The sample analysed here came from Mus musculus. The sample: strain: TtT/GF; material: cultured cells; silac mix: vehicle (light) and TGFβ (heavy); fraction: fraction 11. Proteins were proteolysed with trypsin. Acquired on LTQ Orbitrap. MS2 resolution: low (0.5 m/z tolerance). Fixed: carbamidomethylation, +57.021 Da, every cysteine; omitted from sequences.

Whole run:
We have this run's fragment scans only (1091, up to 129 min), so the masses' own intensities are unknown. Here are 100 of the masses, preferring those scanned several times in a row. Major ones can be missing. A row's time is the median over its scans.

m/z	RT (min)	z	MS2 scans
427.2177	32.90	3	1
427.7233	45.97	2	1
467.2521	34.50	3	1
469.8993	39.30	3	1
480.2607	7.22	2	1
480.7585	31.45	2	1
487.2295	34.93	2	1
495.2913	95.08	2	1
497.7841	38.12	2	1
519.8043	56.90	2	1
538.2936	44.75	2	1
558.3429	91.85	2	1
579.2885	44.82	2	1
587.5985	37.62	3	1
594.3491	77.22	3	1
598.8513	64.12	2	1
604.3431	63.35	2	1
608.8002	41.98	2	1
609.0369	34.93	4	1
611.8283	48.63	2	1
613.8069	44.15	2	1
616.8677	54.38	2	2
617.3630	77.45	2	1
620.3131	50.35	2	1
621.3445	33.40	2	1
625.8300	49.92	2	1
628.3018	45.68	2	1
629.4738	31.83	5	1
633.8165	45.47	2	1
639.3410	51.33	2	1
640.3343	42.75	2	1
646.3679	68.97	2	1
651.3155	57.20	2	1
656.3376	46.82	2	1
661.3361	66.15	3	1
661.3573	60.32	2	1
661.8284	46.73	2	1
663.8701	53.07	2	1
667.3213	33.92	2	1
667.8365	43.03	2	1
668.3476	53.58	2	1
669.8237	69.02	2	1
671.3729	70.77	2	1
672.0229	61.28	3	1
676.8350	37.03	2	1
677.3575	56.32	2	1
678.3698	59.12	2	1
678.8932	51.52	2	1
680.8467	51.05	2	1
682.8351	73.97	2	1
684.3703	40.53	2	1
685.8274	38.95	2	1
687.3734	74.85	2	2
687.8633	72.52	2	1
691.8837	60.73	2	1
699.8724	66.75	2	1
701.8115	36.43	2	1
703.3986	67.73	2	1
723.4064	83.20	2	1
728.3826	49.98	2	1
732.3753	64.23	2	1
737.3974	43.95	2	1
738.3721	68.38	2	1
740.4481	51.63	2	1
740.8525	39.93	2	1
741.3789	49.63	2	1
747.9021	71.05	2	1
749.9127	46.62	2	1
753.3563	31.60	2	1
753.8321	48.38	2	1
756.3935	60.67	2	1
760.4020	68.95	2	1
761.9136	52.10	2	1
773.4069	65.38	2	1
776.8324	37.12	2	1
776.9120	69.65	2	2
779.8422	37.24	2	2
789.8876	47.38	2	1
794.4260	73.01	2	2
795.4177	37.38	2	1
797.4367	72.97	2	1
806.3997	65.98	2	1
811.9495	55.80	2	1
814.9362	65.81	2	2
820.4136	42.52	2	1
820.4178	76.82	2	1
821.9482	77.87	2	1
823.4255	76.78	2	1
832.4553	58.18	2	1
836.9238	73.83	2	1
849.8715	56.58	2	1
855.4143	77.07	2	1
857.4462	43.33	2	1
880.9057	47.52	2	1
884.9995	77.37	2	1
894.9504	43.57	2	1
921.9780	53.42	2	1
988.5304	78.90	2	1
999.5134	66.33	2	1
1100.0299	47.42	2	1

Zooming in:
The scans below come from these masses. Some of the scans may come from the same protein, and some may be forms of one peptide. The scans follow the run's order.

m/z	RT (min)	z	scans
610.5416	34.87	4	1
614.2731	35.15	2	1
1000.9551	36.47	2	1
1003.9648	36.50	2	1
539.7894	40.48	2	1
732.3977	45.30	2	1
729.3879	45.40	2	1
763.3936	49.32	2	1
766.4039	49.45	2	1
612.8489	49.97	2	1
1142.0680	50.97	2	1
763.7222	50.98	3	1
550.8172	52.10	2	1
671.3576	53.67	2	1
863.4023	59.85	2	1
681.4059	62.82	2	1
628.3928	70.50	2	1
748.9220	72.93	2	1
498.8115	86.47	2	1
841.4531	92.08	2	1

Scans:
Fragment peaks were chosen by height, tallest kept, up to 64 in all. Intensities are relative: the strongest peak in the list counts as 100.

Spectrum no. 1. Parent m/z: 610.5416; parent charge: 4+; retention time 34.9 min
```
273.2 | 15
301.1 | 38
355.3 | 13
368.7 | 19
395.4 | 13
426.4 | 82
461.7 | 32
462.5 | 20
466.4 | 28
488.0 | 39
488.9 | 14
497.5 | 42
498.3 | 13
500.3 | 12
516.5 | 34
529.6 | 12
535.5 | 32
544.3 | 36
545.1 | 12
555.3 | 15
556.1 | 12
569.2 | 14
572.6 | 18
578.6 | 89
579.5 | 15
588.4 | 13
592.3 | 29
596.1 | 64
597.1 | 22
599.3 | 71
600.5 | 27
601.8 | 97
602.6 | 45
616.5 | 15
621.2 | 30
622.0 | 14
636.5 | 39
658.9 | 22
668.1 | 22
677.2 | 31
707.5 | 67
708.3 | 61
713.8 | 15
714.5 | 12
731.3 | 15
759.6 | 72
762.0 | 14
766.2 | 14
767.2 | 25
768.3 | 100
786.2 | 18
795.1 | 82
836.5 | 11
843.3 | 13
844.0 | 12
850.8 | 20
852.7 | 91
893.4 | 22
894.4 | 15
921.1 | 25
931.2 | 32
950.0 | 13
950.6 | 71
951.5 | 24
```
Best match: HYQAVHDAGNDSGHGGEAGLALTR[Label:13C(6)]
Match probability: 0.99
Protein: Early endosome antigen 1 (Eea1, Q8BL66)
Annotation: 395.4 [y(3)], 466.4 [y(4)], 636.5 [y(6)], 707.5 [y(7)], 836.5 [y(8)], 950.6 [y(10)], 616.5 [y(13)++], 759.6 [y(16)++], 795.1 [y(17)++], 852.7 [y(18)++], 921.1 [y(19)++], 768.3 [y(23)+++], 301.1 [b(2)], 500.3 [b(4)], 599.3 [b(5)], 368.7 [b(6)++], 426.4 [b(7)++], 461.7 [b(8)++], 677.2 [b(13)++], 497.5 [b(14)+++], 516.5 [b(15)+++], 535.5 [b(16)+++], 578.6 [b(17)+++], 931.2 [b(19)++], 621.2 [b(19)+++], 273.2 [a(2)], 893.4 [y(9) or b(18)-H2O++], 600.5 [b(5) isotope], 951.5 [y(10) isotope]

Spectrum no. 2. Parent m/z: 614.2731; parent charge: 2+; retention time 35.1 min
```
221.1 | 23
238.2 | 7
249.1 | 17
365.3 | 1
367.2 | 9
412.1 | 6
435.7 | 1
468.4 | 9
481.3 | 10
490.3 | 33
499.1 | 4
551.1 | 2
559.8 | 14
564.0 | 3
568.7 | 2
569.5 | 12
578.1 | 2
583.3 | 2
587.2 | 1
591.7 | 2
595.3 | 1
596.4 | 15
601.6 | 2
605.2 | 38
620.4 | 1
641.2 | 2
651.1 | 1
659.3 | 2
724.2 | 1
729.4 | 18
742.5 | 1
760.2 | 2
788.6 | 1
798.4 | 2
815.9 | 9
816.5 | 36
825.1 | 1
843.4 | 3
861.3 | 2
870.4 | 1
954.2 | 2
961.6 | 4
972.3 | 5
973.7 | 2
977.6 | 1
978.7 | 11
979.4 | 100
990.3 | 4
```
Best match: TFYSCTTEGR[Label:13C(6)]
Match probability: 0.99
Protein: Fibronectin (Fn1, P11276)
Annotation: 238.2 [y(2)], 367.2 [y(3)], 468.4 [y(4)], 569.5 [y(5)], 729.4 [y(6)], 816.5 [y(7)], 979.4 [y(8)], 490.3 [y(8)++], 564.0 [y(9)++], 249.1 [b(2)], 412.1 [b(3)], 499.1 [b(4)], 659.3 [b(5)], 760.2 [b(6)], 861.3 [b(7)], 990.3 [b(8)], 798.4 [y(7)-H2O], 961.6 [y(8)-H2O], 641.2 [b(5)-H2O], 843.4 [b(7)-H2O], 972.3 [b(8)-H2O], 221.1 [a(2) or y(2)-NH3], 481.3 [b(4)-H2O or y(8)-H2O++], 605.2 [parent-H2O++]

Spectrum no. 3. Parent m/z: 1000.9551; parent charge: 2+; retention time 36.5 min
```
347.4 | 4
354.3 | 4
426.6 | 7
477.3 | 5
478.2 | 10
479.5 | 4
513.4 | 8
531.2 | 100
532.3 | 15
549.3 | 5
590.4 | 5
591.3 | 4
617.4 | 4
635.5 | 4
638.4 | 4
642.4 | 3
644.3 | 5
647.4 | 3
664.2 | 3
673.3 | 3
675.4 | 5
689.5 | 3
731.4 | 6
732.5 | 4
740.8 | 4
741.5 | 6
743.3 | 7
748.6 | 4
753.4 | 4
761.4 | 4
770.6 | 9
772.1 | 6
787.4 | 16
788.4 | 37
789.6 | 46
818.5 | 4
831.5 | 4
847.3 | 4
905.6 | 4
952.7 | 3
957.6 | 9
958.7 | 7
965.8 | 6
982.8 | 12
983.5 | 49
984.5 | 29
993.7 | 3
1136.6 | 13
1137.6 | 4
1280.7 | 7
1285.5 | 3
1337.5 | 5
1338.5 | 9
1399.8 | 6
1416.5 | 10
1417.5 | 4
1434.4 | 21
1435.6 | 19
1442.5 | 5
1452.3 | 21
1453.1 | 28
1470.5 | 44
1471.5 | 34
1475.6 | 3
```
Best match: MAVTSSSGGSSGSSSSIPSAEK
Match probability: 0.90
Protein: Myosin phosphatase Rho-interacting protein (Mprip, P97434)
Annotation: 531.2 [y(5)], 644.3 [y(6)], 731.4 [y(7)], 818.5 [y(8)], 905.6 [y(9)], 1136.6 [y(12)], 1280.7 [y(14)], 1337.5 [y(15)], 664.2 [b(7)], 1470.5 [b(17)], 513.4 [y(5)-H2O], 847.3 [b(10)-H2O], 549.3 [a(6)], 532.3 [y(5) isotope], 732.5 [y(7) isotope], 1137.6 [y(12) isotope], 1471.5 [b(17) isotope]

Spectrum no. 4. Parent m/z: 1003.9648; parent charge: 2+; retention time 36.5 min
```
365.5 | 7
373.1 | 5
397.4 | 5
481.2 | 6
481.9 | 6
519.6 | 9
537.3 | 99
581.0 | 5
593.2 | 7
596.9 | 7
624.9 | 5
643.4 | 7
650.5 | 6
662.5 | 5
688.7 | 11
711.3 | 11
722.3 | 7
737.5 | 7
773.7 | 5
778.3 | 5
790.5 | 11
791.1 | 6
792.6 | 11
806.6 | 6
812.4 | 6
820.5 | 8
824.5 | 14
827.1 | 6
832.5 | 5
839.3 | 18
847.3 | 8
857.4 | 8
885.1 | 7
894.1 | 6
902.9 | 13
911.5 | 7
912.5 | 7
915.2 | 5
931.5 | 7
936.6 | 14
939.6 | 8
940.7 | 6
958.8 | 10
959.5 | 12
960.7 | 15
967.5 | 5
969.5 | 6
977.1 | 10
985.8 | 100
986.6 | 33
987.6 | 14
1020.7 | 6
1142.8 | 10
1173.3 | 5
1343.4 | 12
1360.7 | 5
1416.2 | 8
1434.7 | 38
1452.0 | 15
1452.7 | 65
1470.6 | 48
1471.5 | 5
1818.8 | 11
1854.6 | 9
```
Against scan 3, the neutral mass is about 6.02 Da heavier. Recurring here: that scan's b(17). Shifted by that mass: scan 3's y(5) to 537.3, y(6) to 650.5, y(7) to 737.5, y(8) to 824.5, y(9) to 911.5.
Best match: MAVTSSSGGSSGSSSSIPSAEK[Label:13C(6)]
Match probability: 0.99
Protein: Myosin phosphatase Rho-interacting protein (Mprip, P97434)
Annotation: 537.3 [y(5)], 650.5 [y(6)], 737.5 [y(7)], 824.5 [y(8)], 911.5 [y(9)], 1142.8 [y(12)], 1343.4 [y(15)], 902.9 [y(20)++], 778.3 [b(9)], 1470.6 [b(17)], 1854.6 [b(21)], 847.3 [b(10)-H2O], 1452.7 [b(17)-H2O], 1471.5 [b(17) isotope]

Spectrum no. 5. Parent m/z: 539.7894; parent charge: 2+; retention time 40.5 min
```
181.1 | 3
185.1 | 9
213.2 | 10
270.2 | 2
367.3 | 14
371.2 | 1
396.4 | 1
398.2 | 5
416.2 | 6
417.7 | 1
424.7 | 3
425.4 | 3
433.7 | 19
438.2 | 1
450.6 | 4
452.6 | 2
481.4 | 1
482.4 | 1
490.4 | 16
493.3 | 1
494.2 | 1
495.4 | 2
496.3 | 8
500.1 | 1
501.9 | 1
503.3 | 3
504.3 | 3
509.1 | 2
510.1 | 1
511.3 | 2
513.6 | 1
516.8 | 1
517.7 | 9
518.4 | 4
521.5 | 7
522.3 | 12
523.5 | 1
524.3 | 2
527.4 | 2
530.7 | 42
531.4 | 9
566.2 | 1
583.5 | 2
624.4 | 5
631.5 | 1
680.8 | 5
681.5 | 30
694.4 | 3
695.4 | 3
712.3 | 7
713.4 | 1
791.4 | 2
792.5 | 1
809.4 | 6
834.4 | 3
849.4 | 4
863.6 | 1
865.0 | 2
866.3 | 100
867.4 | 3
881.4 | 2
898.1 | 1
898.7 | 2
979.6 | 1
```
Best match: VLGQGQEWR[Label:13C(6)]
Match probability: 0.99
Protein: Procollagen-lysine,2-oxoglutarate 5-dioxygenase 2 (Plod2, Q9R0B9)
Annotation: 181.1 [y(1)], 367.3 [y(2)], 496.3 [y(3)], 624.4 [y(4)], 681.5 [y(5)], 809.4 [y(6)], 866.3 [y(7)], 433.7 [y(7)++], 490.4 [y(8)++], 213.2 [b(2)], 270.2 [b(3)], 398.2 [b(4)], 712.3 [b(7)], 849.4 [y(7)-NH3], 694.4 [b(7)-H2O], 185.1 [a(2)], 530.7 [parent-H2O++], 713.4 [b(7) isotope], 867.4 [y(7) isotope]

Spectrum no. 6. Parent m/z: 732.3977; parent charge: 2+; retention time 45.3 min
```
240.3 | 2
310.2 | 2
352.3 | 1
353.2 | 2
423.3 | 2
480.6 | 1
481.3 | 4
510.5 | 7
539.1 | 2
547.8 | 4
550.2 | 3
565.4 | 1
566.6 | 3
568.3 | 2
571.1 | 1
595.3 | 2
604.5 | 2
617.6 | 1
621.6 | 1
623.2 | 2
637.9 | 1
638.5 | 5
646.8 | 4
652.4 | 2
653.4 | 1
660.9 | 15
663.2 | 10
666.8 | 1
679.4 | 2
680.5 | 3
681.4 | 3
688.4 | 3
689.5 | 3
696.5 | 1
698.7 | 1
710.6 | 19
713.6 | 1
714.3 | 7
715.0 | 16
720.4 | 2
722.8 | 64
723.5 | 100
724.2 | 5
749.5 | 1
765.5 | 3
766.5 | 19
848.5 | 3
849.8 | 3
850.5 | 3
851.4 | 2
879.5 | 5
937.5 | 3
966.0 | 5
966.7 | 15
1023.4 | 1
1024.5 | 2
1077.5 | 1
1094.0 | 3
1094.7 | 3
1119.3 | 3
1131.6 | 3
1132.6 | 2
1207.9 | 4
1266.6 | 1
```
Best match: QQIQSIQQSIER[Label:13C(6)]
Match probability: 0.99
Protein: NHP2-like protein 1 (Snu13, Q9D0T1)
Annotation: 423.3 [y(3)], 510.5 [y(4)], 638.5 [y(5)], 766.5 [y(6)], 879.5 [y(7)], 966.7 [y(8)], 1094.7 [y(9)], 547.8 [y(9)++], 1207.9 [y(10)], 240.3 [b(2)-NH3], 353.2 [b(3)-NH3], 481.3 [b(4)-NH3], 568.3 [b(5)-NH3], 680.5 [b(6)-H2O], 937.5 [b(8)-NH3], 723.5 [parent-H2O++]

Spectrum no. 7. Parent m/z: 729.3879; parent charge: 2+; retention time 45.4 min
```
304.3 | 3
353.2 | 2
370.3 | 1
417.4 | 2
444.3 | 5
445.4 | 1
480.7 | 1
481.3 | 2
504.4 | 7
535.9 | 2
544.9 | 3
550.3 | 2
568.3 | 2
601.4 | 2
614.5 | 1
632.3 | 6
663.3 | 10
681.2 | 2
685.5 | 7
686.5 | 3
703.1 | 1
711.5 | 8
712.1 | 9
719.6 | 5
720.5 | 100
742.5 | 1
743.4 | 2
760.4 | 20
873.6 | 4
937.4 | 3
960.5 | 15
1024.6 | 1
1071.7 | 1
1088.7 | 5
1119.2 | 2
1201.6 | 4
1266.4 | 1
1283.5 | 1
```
Compared with scan 6, the neutral mass is about 6.02 Da lighter. Shifted by that mass: scan 6's y(3) to 417.4, y(4) to 504.4, y(5) to 632.3, y(6) to 760.4, y(7) to 873.6.
Best match: QQIQSIQQSIER
Match probability: 0.99
Protein: NHP2-like protein 1 (Snu13, Q9D0T1)
Annotation: 304.3 [y(2)], 417.4 [y(3)], 504.4 [y(4)], 632.3 [y(5)], 760.4 [y(6)], 873.6 [y(7)], 960.5 [y(8)], 1088.7 [y(9)], 544.9 [y(9)++], 1201.6 [y(10)], 601.4 [y(10)++], 481.3 [b(4)-NH3], 937.4 [b(8)-NH3], 720.5 [parent-H2O++]

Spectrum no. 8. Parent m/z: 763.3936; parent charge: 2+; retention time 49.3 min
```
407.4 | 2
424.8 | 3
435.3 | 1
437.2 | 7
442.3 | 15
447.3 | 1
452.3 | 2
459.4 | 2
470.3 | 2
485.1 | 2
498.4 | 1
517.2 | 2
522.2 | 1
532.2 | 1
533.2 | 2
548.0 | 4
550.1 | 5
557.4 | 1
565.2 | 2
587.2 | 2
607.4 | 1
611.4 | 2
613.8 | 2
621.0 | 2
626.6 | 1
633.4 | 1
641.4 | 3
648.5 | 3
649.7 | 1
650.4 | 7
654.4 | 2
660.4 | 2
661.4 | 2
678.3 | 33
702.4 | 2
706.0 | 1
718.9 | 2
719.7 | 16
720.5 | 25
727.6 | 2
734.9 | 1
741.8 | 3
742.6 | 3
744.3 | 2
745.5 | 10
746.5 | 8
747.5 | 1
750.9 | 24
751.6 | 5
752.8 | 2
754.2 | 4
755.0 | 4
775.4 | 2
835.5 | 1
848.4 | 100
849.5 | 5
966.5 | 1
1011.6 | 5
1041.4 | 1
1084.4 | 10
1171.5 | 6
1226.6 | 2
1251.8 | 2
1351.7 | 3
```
Best match: LLQCYPPPDPAVR
Match probability: 0.99
Protein: AP-2 complex subunit alpha-2 (Ap2a2, P17427)
Annotation: 442.3 [y(4)], 848.4 [y(8)], 424.8 [y(8)++], 1011.6 [y(9)], 1171.5 [y(10)], 678.3 [b(5)], 1084.4 [b(9)], 1351.7 [b(12)], 641.4 [y(11)-H2O++], 660.4 [b(5)-H2O], 849.5 [y(8) isotope]

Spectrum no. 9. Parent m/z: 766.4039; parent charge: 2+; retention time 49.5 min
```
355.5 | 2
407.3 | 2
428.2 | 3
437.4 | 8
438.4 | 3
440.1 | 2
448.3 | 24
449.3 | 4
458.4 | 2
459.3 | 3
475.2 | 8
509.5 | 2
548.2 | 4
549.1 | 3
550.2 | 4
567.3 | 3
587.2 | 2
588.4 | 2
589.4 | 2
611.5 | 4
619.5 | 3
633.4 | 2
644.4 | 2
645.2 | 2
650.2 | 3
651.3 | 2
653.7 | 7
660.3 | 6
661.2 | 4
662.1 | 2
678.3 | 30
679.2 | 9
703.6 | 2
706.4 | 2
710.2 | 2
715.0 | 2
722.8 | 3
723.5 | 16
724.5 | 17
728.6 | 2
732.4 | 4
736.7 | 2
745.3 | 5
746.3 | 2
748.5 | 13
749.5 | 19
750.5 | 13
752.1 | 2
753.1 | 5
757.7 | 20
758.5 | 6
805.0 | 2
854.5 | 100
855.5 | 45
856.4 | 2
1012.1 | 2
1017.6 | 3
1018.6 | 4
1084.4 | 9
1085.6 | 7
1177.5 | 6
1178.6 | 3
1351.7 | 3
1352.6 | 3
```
Compared with scan 8, this peptide measures about 6.02 Da heavier. Recurring here: that scan's b(5), b(9) and b(12). Moved by the same mass: scan 8's y(4) to 448.3, y(8) to 854.5, y(9) to 1017.6, y(10) to 1177.5.
Best match: LLQCYPPPDPAVR[Label:13C(6)]
Match probability: 0.99
Protein: AP-2 complex subunit alpha-2 (Ap2a2, P17427)
Annotation: 448.3 [y(4)], 854.5 [y(8)], 1017.6 [y(9)], 1177.5 [y(10)], 678.3 [b(5)], 1084.4 [b(9)], 1351.7 [b(12)], 757.7 [parent-H2O++], 449.3 [y(4) isotope], 679.2 [b(5) isotope], 855.5 [y(8) isotope], 1085.6 [b(9) isotope], 1178.6 [y(10) isotope], 1352.6 [b(12) isotope]

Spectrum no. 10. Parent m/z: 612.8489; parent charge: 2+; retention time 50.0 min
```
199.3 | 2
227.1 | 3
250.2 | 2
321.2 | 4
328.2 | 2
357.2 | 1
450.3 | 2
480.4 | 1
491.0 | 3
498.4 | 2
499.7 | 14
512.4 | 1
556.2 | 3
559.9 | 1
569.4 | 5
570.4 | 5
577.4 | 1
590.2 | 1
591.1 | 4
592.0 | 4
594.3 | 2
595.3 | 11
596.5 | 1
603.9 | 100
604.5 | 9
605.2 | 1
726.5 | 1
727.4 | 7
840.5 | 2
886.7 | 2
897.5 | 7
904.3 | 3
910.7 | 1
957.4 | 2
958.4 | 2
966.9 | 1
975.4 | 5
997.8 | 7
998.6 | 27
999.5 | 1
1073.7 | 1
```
Best match: ILTGLNYEAPK[Label:13C(6)]
Match probability: 0.99
Protein: Sterol-4-alpha-carboxylate 3-dehydrogenase, decarboxylating (Nsdhl, Q9R1J0)
Annotation: 250.2 [y(2)], 321.2 [y(3)], 450.3 [y(4)], 727.4 [y(6)], 840.5 [y(7)], 897.5 [y(8)], 998.6 [y(9)], 499.7 [y(9)++], 227.1 [b(2)], 498.4 [b(5)], 975.4 [b(9)], 480.4 [b(5)-H2O], 594.3 [b(6)-H2O], 199.3 [a(2)], 595.3 [b(6)-NH3 or y(5)-H2O], 603.9 [parent-H2O++], 999.5 [y(9) isotope]

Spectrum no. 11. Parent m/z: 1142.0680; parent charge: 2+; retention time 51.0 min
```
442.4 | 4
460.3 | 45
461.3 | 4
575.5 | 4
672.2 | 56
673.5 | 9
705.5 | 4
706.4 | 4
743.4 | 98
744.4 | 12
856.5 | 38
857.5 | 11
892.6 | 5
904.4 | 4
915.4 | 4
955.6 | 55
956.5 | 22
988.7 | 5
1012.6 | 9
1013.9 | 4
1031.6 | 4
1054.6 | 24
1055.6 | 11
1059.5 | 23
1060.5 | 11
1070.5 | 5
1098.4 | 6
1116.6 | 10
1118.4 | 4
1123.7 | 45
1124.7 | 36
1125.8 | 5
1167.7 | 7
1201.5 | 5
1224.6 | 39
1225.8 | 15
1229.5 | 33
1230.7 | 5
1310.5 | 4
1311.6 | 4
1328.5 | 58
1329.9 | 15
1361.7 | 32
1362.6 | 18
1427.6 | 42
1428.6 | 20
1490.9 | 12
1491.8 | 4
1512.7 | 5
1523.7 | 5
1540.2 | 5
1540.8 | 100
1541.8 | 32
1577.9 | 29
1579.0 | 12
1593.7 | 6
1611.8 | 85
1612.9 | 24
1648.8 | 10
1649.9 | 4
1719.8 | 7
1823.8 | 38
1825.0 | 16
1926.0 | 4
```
Best match: SGYQQAASEHGLVVIAPDTSPR
Match probability: 0.99
Protein: S-formylglutathione hydrolase (Esd, Q9R0P3)
Annotation: 460.3 [y(4)], 672.2 [y(6)], 743.4 [y(7)], 856.5 [y(8)], 955.6 [y(9)], 1054.6 [y(10)], 1167.7 [y(11)], 1224.6 [y(12)], 1361.7 [y(13)], 1490.9 [y(14)], 1577.9 [y(15)], 1648.8 [y(16)], 1719.8 [y(17)], 988.7 [y(19)++], 706.4 [b(7)], 1059.5 [b(10)], 1116.6 [b(11)], 1229.5 [b(12)], 1328.5 [b(13)], 1427.6 [b(14)], 1540.8 [b(15)], 1611.8 [b(16)], 1823.8 [b(18)], 904.4 [b(9)-H2O], 1098.4 [b(11)-H2O], 1310.5 [b(13)-H2O], 1311.6 [b(13)-NH3], 1523.7 [b(15)-NH3], 1593.7 [b(16)-H2O], 1031.6 [a(10)], 1201.5 [a(12)], 1512.7 [a(15)], 461.3 [y(4) isotope], 744.4 [y(7) isotope], 857.5 [y(8) isotope], 956.5 [y(9) isotope], 1055.6 [y(10) isotope], 1060.5 [b(10) isotope], 1225.8 [y(12) isotope], 1230.7 [b(12) isotope], 1362.6 [y(13) isotope], 1428.6 [b(14) isotope], 1491.8 [y(14) isotope], 1541.8 [b(15) isotope], 1579.0 [y(15) isotope], 1612.9 [b(16) isotope], 1649.9 [y(16) isotope], 1825.0 [b(18) isotope]

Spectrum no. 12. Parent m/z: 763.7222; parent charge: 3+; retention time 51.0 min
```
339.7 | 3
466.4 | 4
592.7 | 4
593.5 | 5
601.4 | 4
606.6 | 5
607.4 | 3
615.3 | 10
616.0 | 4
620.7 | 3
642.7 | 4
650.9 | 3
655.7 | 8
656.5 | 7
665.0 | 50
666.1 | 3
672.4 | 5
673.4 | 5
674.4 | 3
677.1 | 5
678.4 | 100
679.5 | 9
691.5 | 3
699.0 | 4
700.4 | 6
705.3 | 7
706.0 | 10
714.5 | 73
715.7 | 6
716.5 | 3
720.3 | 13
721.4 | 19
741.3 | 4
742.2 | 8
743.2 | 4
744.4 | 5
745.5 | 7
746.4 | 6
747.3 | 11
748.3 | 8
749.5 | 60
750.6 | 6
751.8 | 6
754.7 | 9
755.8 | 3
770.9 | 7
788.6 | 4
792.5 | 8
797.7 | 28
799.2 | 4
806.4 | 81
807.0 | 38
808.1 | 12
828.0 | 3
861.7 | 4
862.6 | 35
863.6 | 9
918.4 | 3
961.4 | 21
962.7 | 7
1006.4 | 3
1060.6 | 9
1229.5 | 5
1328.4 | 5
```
Relative to scan 11, the neutral mass is about 6.02 Da heavier. Shared peaks include scan 11's b(12). Moved by the same mass: that scan's y(4) to 466.4, y(6) to 678.4, y(7) to 749.5, y(8) to 862.6, y(9) to 961.4.
Best match: SGYQQAASEHGLVVIAPDTSPR[Label:13C(6)]
Match probability: 0.99
Protein: S-formylglutathione hydrolase (Esd, Q9R0P3)
Annotation: 466.4 [y(4)], 678.4 [y(6)], 749.5 [y(7)], 862.6 [y(8)], 961.4 [y(9)], 1060.6 [y(10)], 792.5 [y(15)++], 828.0 [y(16)++], 1229.5 [b(12)], 615.3 [b(12)++], 665.0 [b(13)++], 714.5 [b(14)++], 770.9 [b(15)++], 806.4 [b(16)++], 1006.4 [b(20)++], 797.7 [b(16)-H2O++], 679.5 [y(6) isotope], 750.6 [y(7) isotope]

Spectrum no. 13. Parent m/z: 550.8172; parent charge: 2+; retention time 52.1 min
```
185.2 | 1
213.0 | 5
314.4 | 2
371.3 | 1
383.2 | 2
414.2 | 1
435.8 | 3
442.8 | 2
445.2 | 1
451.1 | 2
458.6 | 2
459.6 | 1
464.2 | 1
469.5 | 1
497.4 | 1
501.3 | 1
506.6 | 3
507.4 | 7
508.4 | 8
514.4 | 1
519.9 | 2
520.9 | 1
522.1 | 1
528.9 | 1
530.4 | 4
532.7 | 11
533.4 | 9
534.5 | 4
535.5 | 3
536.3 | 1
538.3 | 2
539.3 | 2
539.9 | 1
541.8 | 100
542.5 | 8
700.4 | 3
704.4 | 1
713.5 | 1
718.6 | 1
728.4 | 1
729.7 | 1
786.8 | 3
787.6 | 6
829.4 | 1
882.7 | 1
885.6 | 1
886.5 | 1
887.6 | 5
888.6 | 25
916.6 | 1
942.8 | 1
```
Best match: VLTSGIFETK[Label:13C(6)]
Match probability: 0.99
Protein: Guanine nucleotide-binding protein G(s) subunit alpha isoforms XLas (Gnas, Q6R0H7)
Annotation: 530.4 [y(4)], 787.6 [y(7)], 888.6 [y(8)], 314.4 [b(3)], 435.8 [y(8)-H2O++], 541.8 [parent-H2O++]

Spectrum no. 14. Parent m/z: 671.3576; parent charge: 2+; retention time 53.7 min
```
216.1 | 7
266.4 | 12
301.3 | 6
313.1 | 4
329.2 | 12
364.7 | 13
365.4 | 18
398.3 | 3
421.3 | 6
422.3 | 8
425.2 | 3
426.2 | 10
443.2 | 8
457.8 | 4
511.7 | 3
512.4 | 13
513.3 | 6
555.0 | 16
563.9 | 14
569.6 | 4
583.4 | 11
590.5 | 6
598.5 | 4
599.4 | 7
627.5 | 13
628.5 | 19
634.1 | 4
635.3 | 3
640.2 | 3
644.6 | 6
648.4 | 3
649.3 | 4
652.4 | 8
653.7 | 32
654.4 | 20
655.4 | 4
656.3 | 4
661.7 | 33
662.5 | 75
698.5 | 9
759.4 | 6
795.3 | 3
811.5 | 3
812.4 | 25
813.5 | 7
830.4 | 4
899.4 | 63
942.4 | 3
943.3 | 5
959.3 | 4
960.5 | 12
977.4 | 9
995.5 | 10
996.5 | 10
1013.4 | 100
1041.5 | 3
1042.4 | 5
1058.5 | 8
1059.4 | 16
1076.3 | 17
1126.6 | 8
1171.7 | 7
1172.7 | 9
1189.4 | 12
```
Best match: SGALNSNDAFVLK[Label:13C(6)]
Match probability: 0.99
Protein: Gelsolin (Gsn, P13020)
Annotation: 266.4 [y(2)], 365.4 [y(3)], 512.4 [y(4)], 583.4 [y(5)], 698.5 [y(6)], 812.4 [y(7)], 899.4 [y(8)], 1013.4 [y(9)], 1126.6 [y(10)], 563.9 [y(10)++], 599.4 [y(11)++], 216.1 [b(3)], 329.2 [b(4)], 443.2 [b(5)], 759.4 [b(8)], 830.4 [b(9)], 977.4 [b(10)], 1076.3 [b(11)], 1189.4 [b(12)], 795.3 [y(7)-NH3], 995.5 [y(9)-H2O], 555.0 [y(10)-H2O++], 425.2 [b(5)-H2O], 426.2 [b(5)-NH3], 959.3 [b(10)-H2O], 960.5 [b(10)-NH3], 1058.5 [b(11)-H2O], 1059.4 [b(11)-NH3], 1171.7 [b(12)-H2O], 1172.7 [b(12)-NH3], 662.5 [parent-H2O++], 813.5 [y(7) isotope]

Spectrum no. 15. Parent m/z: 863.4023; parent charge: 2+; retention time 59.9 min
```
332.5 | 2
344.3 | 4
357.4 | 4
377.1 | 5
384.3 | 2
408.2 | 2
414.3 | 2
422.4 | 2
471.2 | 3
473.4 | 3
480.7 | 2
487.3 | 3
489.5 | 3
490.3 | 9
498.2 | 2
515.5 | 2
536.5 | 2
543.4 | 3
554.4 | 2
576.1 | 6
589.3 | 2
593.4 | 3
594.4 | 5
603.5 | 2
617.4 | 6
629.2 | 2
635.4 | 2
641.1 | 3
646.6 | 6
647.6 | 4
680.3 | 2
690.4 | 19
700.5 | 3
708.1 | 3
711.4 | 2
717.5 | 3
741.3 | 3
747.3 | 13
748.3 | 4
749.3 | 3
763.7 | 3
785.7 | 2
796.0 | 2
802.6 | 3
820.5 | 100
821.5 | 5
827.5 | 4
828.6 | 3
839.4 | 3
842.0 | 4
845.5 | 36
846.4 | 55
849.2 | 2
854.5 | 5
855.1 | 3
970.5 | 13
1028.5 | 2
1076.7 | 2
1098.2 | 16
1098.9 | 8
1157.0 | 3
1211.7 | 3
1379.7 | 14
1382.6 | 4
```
Best match: MTNPAIQNDFSYYR[Label:13C(6)]
Match probability: 0.99
Protein: CYFIP-related Rac1 interactor B (Cyrib, Q921M7)
Annotation: 344.3 [y(2)], 594.4 [y(4)], 741.3 [y(5)], 970.5 [y(7)], 1098.2 [y(8)], 1211.7 [y(9)], 1379.7 [y(11)], 690.4 [y(11)++], 747.3 [y(12)++], 1382.6 [b(12)], 490.3 [y(3)-NH3], 839.4 [y(6)-NH3], 498.2 [b(5)-NH3], 487.3 [a(5)]

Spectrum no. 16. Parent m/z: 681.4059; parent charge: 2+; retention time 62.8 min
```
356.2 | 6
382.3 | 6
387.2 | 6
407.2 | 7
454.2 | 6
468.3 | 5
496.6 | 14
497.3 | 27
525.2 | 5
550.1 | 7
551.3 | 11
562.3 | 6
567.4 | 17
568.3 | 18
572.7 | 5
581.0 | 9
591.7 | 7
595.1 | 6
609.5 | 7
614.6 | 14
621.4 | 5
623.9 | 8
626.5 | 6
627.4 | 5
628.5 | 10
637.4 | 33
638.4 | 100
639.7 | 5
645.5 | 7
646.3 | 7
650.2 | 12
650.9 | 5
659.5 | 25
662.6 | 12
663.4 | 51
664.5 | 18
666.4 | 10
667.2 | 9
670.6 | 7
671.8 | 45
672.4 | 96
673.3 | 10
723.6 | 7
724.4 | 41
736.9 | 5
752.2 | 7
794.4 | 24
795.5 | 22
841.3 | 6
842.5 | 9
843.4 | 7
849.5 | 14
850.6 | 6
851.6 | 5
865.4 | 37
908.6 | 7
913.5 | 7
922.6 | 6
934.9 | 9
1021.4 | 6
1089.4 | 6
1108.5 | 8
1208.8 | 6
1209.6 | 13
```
Best match: IVQLLAGVADQTK[Label:13C(6)]
Match probability: 0.99
Protein: Electrogenic aspartate/glutamate antiporter SLC25A12, mitochondrial (Slc25a12, Q8BH59)
Annotation: 382.3 [y(3)], 497.3 [y(4)], 568.3 [y(5)], 724.4 [y(7)], 908.6 [y(9)], 454.2 [b(4)], 567.4 [b(5)], 638.4 [b(6)], 794.4 [b(8)], 865.4 [b(9)], 1108.5 [b(11)], 1209.6 [b(12)], 551.3 [y(5)-NH3], 650.2 [y(6)-NH3], 621.4 [b(6)-NH3], 672.4 [parent-H2O++]

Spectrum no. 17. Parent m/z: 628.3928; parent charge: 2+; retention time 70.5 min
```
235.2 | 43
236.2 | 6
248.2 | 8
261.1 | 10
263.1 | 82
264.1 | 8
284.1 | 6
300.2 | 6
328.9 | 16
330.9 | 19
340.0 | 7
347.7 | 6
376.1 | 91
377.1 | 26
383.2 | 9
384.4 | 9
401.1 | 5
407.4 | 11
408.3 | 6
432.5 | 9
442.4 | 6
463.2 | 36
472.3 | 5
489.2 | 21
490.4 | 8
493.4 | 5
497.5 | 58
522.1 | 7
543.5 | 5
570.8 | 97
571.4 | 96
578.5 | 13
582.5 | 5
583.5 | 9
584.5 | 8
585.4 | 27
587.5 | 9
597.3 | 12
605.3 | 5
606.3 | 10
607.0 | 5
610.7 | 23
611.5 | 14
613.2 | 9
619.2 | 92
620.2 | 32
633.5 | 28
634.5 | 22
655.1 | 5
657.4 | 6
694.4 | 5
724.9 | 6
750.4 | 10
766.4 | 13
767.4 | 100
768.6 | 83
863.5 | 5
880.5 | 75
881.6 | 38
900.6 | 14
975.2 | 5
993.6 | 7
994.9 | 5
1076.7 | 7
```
Best match: DFLLK[Label:13C(6)]PELLR[Label:13C(6)]
Match probability: 0.99
Protein: Spliceosome RNA helicase Ddx39b (Ddx39b, Q9Z1N5) (or a close relative)
Annotation: 407.4 [y(3)], 633.5 [y(5)], 767.4 [y(6)], 384.4 [y(6)++], 880.5 [y(7)], 993.6 [y(8)], 497.5 [y(8)++], 570.8 [y(9)++], 263.1 [b(2)], 376.1 [b(3)], 489.2 [b(4)], 750.4 [y(6)-NH3], 863.5 [y(7)-NH3], 605.3 [b(5)-H2O], 606.3 [b(5)-NH3], 619.2 [parent-H2O++], 377.1 [b(3) isotope], 490.4 [b(4) isotope], 881.6 [y(7) isotope]

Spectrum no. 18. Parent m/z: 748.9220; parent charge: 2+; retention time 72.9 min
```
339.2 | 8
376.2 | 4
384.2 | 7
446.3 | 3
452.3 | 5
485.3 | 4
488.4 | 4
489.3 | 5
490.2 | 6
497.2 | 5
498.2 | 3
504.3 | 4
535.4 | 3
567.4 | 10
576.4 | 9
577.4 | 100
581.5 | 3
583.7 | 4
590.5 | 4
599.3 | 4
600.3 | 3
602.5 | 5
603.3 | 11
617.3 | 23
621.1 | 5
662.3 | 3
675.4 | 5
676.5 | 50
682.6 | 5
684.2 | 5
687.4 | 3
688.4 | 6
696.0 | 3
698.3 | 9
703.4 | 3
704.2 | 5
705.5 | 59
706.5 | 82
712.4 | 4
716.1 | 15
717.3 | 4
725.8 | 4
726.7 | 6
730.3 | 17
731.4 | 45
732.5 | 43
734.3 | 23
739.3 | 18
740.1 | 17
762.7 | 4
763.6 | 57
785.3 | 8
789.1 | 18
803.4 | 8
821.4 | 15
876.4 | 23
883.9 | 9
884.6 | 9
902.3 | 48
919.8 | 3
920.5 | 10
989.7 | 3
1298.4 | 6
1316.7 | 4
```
Best match: SYSVALLSVPEAVR[Label:13C(6)]
Match probability: 0.99
Protein: Chondroitin sulfate proteoglycan 4 (Cspg4, Q8VHY0)
Annotation: 577.4 [y(5)], 676.5 [y(6)], 763.6 [y(7)], 876.4 [y(8)], 705.5 [y(13)++], 734.3 [b(7)], 821.4 [b(8)], 920.5 [b(9)], 1316.7 [b(13)], 490.2 [b(5)-H2O], 603.3 [b(6)-H2O], 803.4 [b(8)-H2O]

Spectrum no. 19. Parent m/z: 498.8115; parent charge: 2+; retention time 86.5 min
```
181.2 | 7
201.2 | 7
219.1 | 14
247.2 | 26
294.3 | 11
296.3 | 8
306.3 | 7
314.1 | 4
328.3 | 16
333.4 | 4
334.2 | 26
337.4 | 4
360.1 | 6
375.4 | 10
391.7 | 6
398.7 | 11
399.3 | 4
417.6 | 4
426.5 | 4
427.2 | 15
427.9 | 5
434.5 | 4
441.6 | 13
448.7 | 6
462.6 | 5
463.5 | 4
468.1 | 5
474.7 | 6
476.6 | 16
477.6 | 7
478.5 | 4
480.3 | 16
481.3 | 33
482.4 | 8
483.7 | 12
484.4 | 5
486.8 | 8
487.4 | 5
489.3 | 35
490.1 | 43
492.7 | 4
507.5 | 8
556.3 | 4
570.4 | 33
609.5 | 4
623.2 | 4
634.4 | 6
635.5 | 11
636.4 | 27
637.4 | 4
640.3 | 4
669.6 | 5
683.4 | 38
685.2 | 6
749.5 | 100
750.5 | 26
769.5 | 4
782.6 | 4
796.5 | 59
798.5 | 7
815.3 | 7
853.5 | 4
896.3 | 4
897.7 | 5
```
Best match: VTILELFR[Label:13C(6)]
Match probability: 0.99
Protein: Solute carrier family 2, facilitated glucose transporter member 1 (Slc2a1, P17809)
Annotation: 181.2 [y(1)], 328.3 [y(2)], 570.4 [y(4)], 683.4 [y(5)], 796.5 [y(6)], 398.7 [y(6)++], 897.7 [y(7)], 201.2 [b(2)], 314.1 [b(3)], 427.2 [b(4)], 556.3 [b(5)], 669.6 [b(6)], 296.3 [b(3)-H2O], 798.5 [b(7)-H2O], 490.1 [parent-H2O++]

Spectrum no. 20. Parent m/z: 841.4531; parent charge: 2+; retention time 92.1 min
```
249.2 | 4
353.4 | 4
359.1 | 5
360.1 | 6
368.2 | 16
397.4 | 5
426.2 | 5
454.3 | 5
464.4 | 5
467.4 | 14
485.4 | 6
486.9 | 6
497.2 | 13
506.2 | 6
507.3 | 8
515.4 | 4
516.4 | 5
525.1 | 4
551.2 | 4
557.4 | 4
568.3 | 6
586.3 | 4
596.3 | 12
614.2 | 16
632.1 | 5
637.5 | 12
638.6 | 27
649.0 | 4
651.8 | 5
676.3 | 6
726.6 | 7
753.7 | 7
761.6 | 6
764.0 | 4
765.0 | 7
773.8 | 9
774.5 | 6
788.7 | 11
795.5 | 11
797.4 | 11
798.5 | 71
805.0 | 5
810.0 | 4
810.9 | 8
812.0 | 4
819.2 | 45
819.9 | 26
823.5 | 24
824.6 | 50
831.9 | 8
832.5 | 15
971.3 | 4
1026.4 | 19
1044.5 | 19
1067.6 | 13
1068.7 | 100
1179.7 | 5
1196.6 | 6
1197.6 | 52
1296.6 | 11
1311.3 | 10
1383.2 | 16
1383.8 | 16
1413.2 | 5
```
Best match: AAGVSVEPFWPGLFAK[Label:13C(6)]
Match probability: 0.99
Protein: Large ribosomal subunit protein P1 (Rplp1, P47955)
Annotation: 638.6 [y(6)], 824.6 [y(7)], 1068.7 [y(9)], 1197.6 [y(10)], 1296.6 [y(11)], 649.0 [y(11)++], 1383.8 [y(12)], 485.4 [b(6)], 614.2 [b(7)], 1044.5 [b(10)], 1179.7 [y(10)-H2O], 368.2 [b(5)-H2O], 596.3 [b(7)-H2O], 1026.4 [b(10)-H2O], 586.3 [a(7)], 467.4 [b(6)-H2O or y(4)-NH3], 832.5 [parent-H2O++]

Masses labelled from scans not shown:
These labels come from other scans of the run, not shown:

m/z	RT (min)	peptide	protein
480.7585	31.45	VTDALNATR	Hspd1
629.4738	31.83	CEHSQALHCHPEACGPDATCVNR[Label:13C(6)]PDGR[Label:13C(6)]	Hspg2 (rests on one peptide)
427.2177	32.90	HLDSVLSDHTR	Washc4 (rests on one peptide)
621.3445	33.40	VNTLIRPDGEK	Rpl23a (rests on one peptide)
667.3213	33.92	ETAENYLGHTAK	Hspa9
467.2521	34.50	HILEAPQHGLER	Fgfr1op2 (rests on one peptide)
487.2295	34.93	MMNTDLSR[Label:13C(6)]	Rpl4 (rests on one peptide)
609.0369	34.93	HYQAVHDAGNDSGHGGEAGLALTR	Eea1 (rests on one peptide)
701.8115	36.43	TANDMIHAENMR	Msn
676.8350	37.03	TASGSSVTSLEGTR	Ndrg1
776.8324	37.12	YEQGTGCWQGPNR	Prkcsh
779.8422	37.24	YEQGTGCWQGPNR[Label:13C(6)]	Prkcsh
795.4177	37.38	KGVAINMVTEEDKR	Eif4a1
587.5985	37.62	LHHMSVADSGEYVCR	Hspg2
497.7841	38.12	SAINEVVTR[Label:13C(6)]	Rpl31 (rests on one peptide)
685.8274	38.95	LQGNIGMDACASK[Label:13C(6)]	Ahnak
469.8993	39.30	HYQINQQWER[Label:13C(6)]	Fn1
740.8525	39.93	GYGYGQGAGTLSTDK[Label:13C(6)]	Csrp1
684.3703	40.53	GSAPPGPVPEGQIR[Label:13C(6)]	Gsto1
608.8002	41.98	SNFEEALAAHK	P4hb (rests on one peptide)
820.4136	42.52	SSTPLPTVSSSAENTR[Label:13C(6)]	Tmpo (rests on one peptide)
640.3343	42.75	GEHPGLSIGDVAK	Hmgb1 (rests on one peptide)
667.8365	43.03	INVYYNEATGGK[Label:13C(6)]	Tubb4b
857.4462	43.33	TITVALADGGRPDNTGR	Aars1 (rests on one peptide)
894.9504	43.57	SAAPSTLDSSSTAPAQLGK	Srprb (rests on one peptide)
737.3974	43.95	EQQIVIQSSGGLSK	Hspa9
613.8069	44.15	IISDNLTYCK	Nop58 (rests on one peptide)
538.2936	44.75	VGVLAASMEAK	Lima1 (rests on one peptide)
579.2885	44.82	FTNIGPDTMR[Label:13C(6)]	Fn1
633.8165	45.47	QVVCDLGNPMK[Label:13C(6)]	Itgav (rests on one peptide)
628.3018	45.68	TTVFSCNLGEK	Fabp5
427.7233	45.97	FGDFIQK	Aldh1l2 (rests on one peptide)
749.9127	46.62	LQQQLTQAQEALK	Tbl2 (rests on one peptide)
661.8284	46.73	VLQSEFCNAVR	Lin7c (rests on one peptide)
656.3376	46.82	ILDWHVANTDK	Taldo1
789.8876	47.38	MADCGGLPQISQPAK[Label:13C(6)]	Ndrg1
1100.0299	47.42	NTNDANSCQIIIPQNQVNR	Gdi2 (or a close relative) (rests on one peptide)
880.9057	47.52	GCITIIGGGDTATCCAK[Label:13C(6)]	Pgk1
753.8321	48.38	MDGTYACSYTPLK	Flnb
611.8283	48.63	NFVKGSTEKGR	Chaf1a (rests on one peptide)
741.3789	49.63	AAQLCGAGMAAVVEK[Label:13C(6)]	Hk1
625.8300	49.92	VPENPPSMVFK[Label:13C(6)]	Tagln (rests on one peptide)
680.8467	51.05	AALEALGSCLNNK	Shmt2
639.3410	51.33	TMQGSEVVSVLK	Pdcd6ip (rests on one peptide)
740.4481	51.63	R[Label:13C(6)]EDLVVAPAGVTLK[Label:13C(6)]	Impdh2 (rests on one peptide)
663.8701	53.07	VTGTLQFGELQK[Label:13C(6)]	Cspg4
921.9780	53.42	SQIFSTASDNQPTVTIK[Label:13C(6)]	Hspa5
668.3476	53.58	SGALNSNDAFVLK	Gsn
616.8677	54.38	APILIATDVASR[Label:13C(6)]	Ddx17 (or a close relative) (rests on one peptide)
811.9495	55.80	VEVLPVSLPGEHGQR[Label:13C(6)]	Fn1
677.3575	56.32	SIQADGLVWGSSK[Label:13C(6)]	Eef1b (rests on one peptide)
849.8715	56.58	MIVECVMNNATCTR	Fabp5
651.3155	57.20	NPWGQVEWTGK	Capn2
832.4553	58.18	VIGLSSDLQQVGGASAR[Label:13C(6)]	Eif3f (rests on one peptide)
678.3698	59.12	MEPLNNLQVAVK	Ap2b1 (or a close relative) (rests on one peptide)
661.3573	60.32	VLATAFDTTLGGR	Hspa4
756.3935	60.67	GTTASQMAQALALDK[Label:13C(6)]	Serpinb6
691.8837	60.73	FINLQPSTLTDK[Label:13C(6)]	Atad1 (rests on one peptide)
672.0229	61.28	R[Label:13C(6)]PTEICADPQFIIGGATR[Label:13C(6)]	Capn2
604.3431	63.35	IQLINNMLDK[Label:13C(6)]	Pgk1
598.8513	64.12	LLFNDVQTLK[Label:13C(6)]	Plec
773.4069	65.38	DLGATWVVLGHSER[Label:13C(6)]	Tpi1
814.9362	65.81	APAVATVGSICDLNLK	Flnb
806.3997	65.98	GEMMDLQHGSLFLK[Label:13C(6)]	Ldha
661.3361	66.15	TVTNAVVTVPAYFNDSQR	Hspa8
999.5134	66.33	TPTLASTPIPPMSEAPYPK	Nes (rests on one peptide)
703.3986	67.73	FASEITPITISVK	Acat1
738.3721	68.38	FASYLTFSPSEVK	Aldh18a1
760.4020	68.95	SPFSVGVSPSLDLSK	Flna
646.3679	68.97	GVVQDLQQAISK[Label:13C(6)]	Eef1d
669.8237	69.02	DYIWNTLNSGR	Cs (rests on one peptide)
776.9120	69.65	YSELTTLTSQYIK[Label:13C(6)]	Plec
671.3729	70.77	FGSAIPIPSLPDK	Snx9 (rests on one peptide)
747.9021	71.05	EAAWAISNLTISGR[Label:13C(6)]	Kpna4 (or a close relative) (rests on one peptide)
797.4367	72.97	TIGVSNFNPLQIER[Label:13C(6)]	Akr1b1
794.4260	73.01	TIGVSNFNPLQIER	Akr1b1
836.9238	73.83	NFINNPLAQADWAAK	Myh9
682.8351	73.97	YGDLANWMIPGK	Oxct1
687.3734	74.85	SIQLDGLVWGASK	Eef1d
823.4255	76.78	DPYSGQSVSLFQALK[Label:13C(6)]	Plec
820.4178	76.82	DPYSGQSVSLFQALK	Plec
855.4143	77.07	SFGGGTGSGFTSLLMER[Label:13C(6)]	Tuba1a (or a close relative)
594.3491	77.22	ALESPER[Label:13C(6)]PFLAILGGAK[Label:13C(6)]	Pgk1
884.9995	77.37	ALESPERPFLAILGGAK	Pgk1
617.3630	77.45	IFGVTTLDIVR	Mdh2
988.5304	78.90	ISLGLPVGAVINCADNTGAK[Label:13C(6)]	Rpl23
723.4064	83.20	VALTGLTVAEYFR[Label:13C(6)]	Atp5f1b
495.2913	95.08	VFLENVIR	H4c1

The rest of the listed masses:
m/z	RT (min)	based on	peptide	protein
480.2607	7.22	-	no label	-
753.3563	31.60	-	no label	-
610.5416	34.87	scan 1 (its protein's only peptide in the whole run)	HYQAVHDAGNDSGHGGEAGLALTR[Label:13C(6)]	Eea1 (rests on one peptide)
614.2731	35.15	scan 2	TFYSCTTEGR[Label:13C(6)]	Fn1
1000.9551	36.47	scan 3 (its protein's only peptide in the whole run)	MAVTSSSGGSSGSSSSIPSAEK	Mprip (rests on one peptide)
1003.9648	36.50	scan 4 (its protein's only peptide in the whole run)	MAVTSSSGGSSGSSSSIPSAEK[Label:13C(6)]	Mprip (rests on one peptide)
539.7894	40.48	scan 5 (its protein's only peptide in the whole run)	VLGQGQEWR[Label:13C(6)]	Plod2 (rests on one peptide)
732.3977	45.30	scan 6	QQIQSIQQSIER[Label:13C(6)]	Snu13
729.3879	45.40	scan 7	QQIQSIQQSIER	Snu13
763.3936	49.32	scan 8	LLQCYPPPDPAVR	Ap2a2
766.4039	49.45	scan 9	LLQCYPPPDPAVR[Label:13C(6)]	Ap2a2
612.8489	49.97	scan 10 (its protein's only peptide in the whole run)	ILTGLNYEAPK[Label:13C(6)]	Nsdhl (rests on one peptide)
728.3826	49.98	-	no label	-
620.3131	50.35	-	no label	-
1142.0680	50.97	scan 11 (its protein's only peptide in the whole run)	SGYQQAASEHGLVVIAPDTSPR	Esd (rests on one peptide)
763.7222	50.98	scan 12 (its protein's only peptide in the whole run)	SGYQQAASEHGLVVIAPDTSPR[Label:13C(6)]	Esd (rests on one peptide)
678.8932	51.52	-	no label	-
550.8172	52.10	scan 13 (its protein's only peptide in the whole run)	VLTSGIFETK[Label:13C(6)]	Gnas (rests on one peptide)
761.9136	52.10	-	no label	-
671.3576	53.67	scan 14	SGALNSNDAFVLK[Label:13C(6)]	Gsn
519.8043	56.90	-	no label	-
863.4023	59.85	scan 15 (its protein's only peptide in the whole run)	MTNPAIQNDFSYYR[Label:13C(6)]	Cyrib (rests on one peptide)
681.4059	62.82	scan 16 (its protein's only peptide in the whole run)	IVQLLAGVADQTK[Label:13C(6)]	Slc25a12 (rests on one peptide)
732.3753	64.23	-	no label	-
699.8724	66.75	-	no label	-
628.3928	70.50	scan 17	DFLLK[Label:13C(6)]PELLR[Label:13C(6)]	Ddx39b (or a close relative)
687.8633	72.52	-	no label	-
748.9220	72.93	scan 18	SYSVALLSVPEAVR[Label:13C(6)]	Cspg4
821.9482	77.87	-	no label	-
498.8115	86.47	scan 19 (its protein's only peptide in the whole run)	VTILELFR[Label:13C(6)]	Slc2a1 (rests on one peptide)
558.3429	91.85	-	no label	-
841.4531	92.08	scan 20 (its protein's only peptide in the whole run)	AAGVSVEPFWPGLFAK[Label:13C(6)]	Rplp1 (rests on one peptide)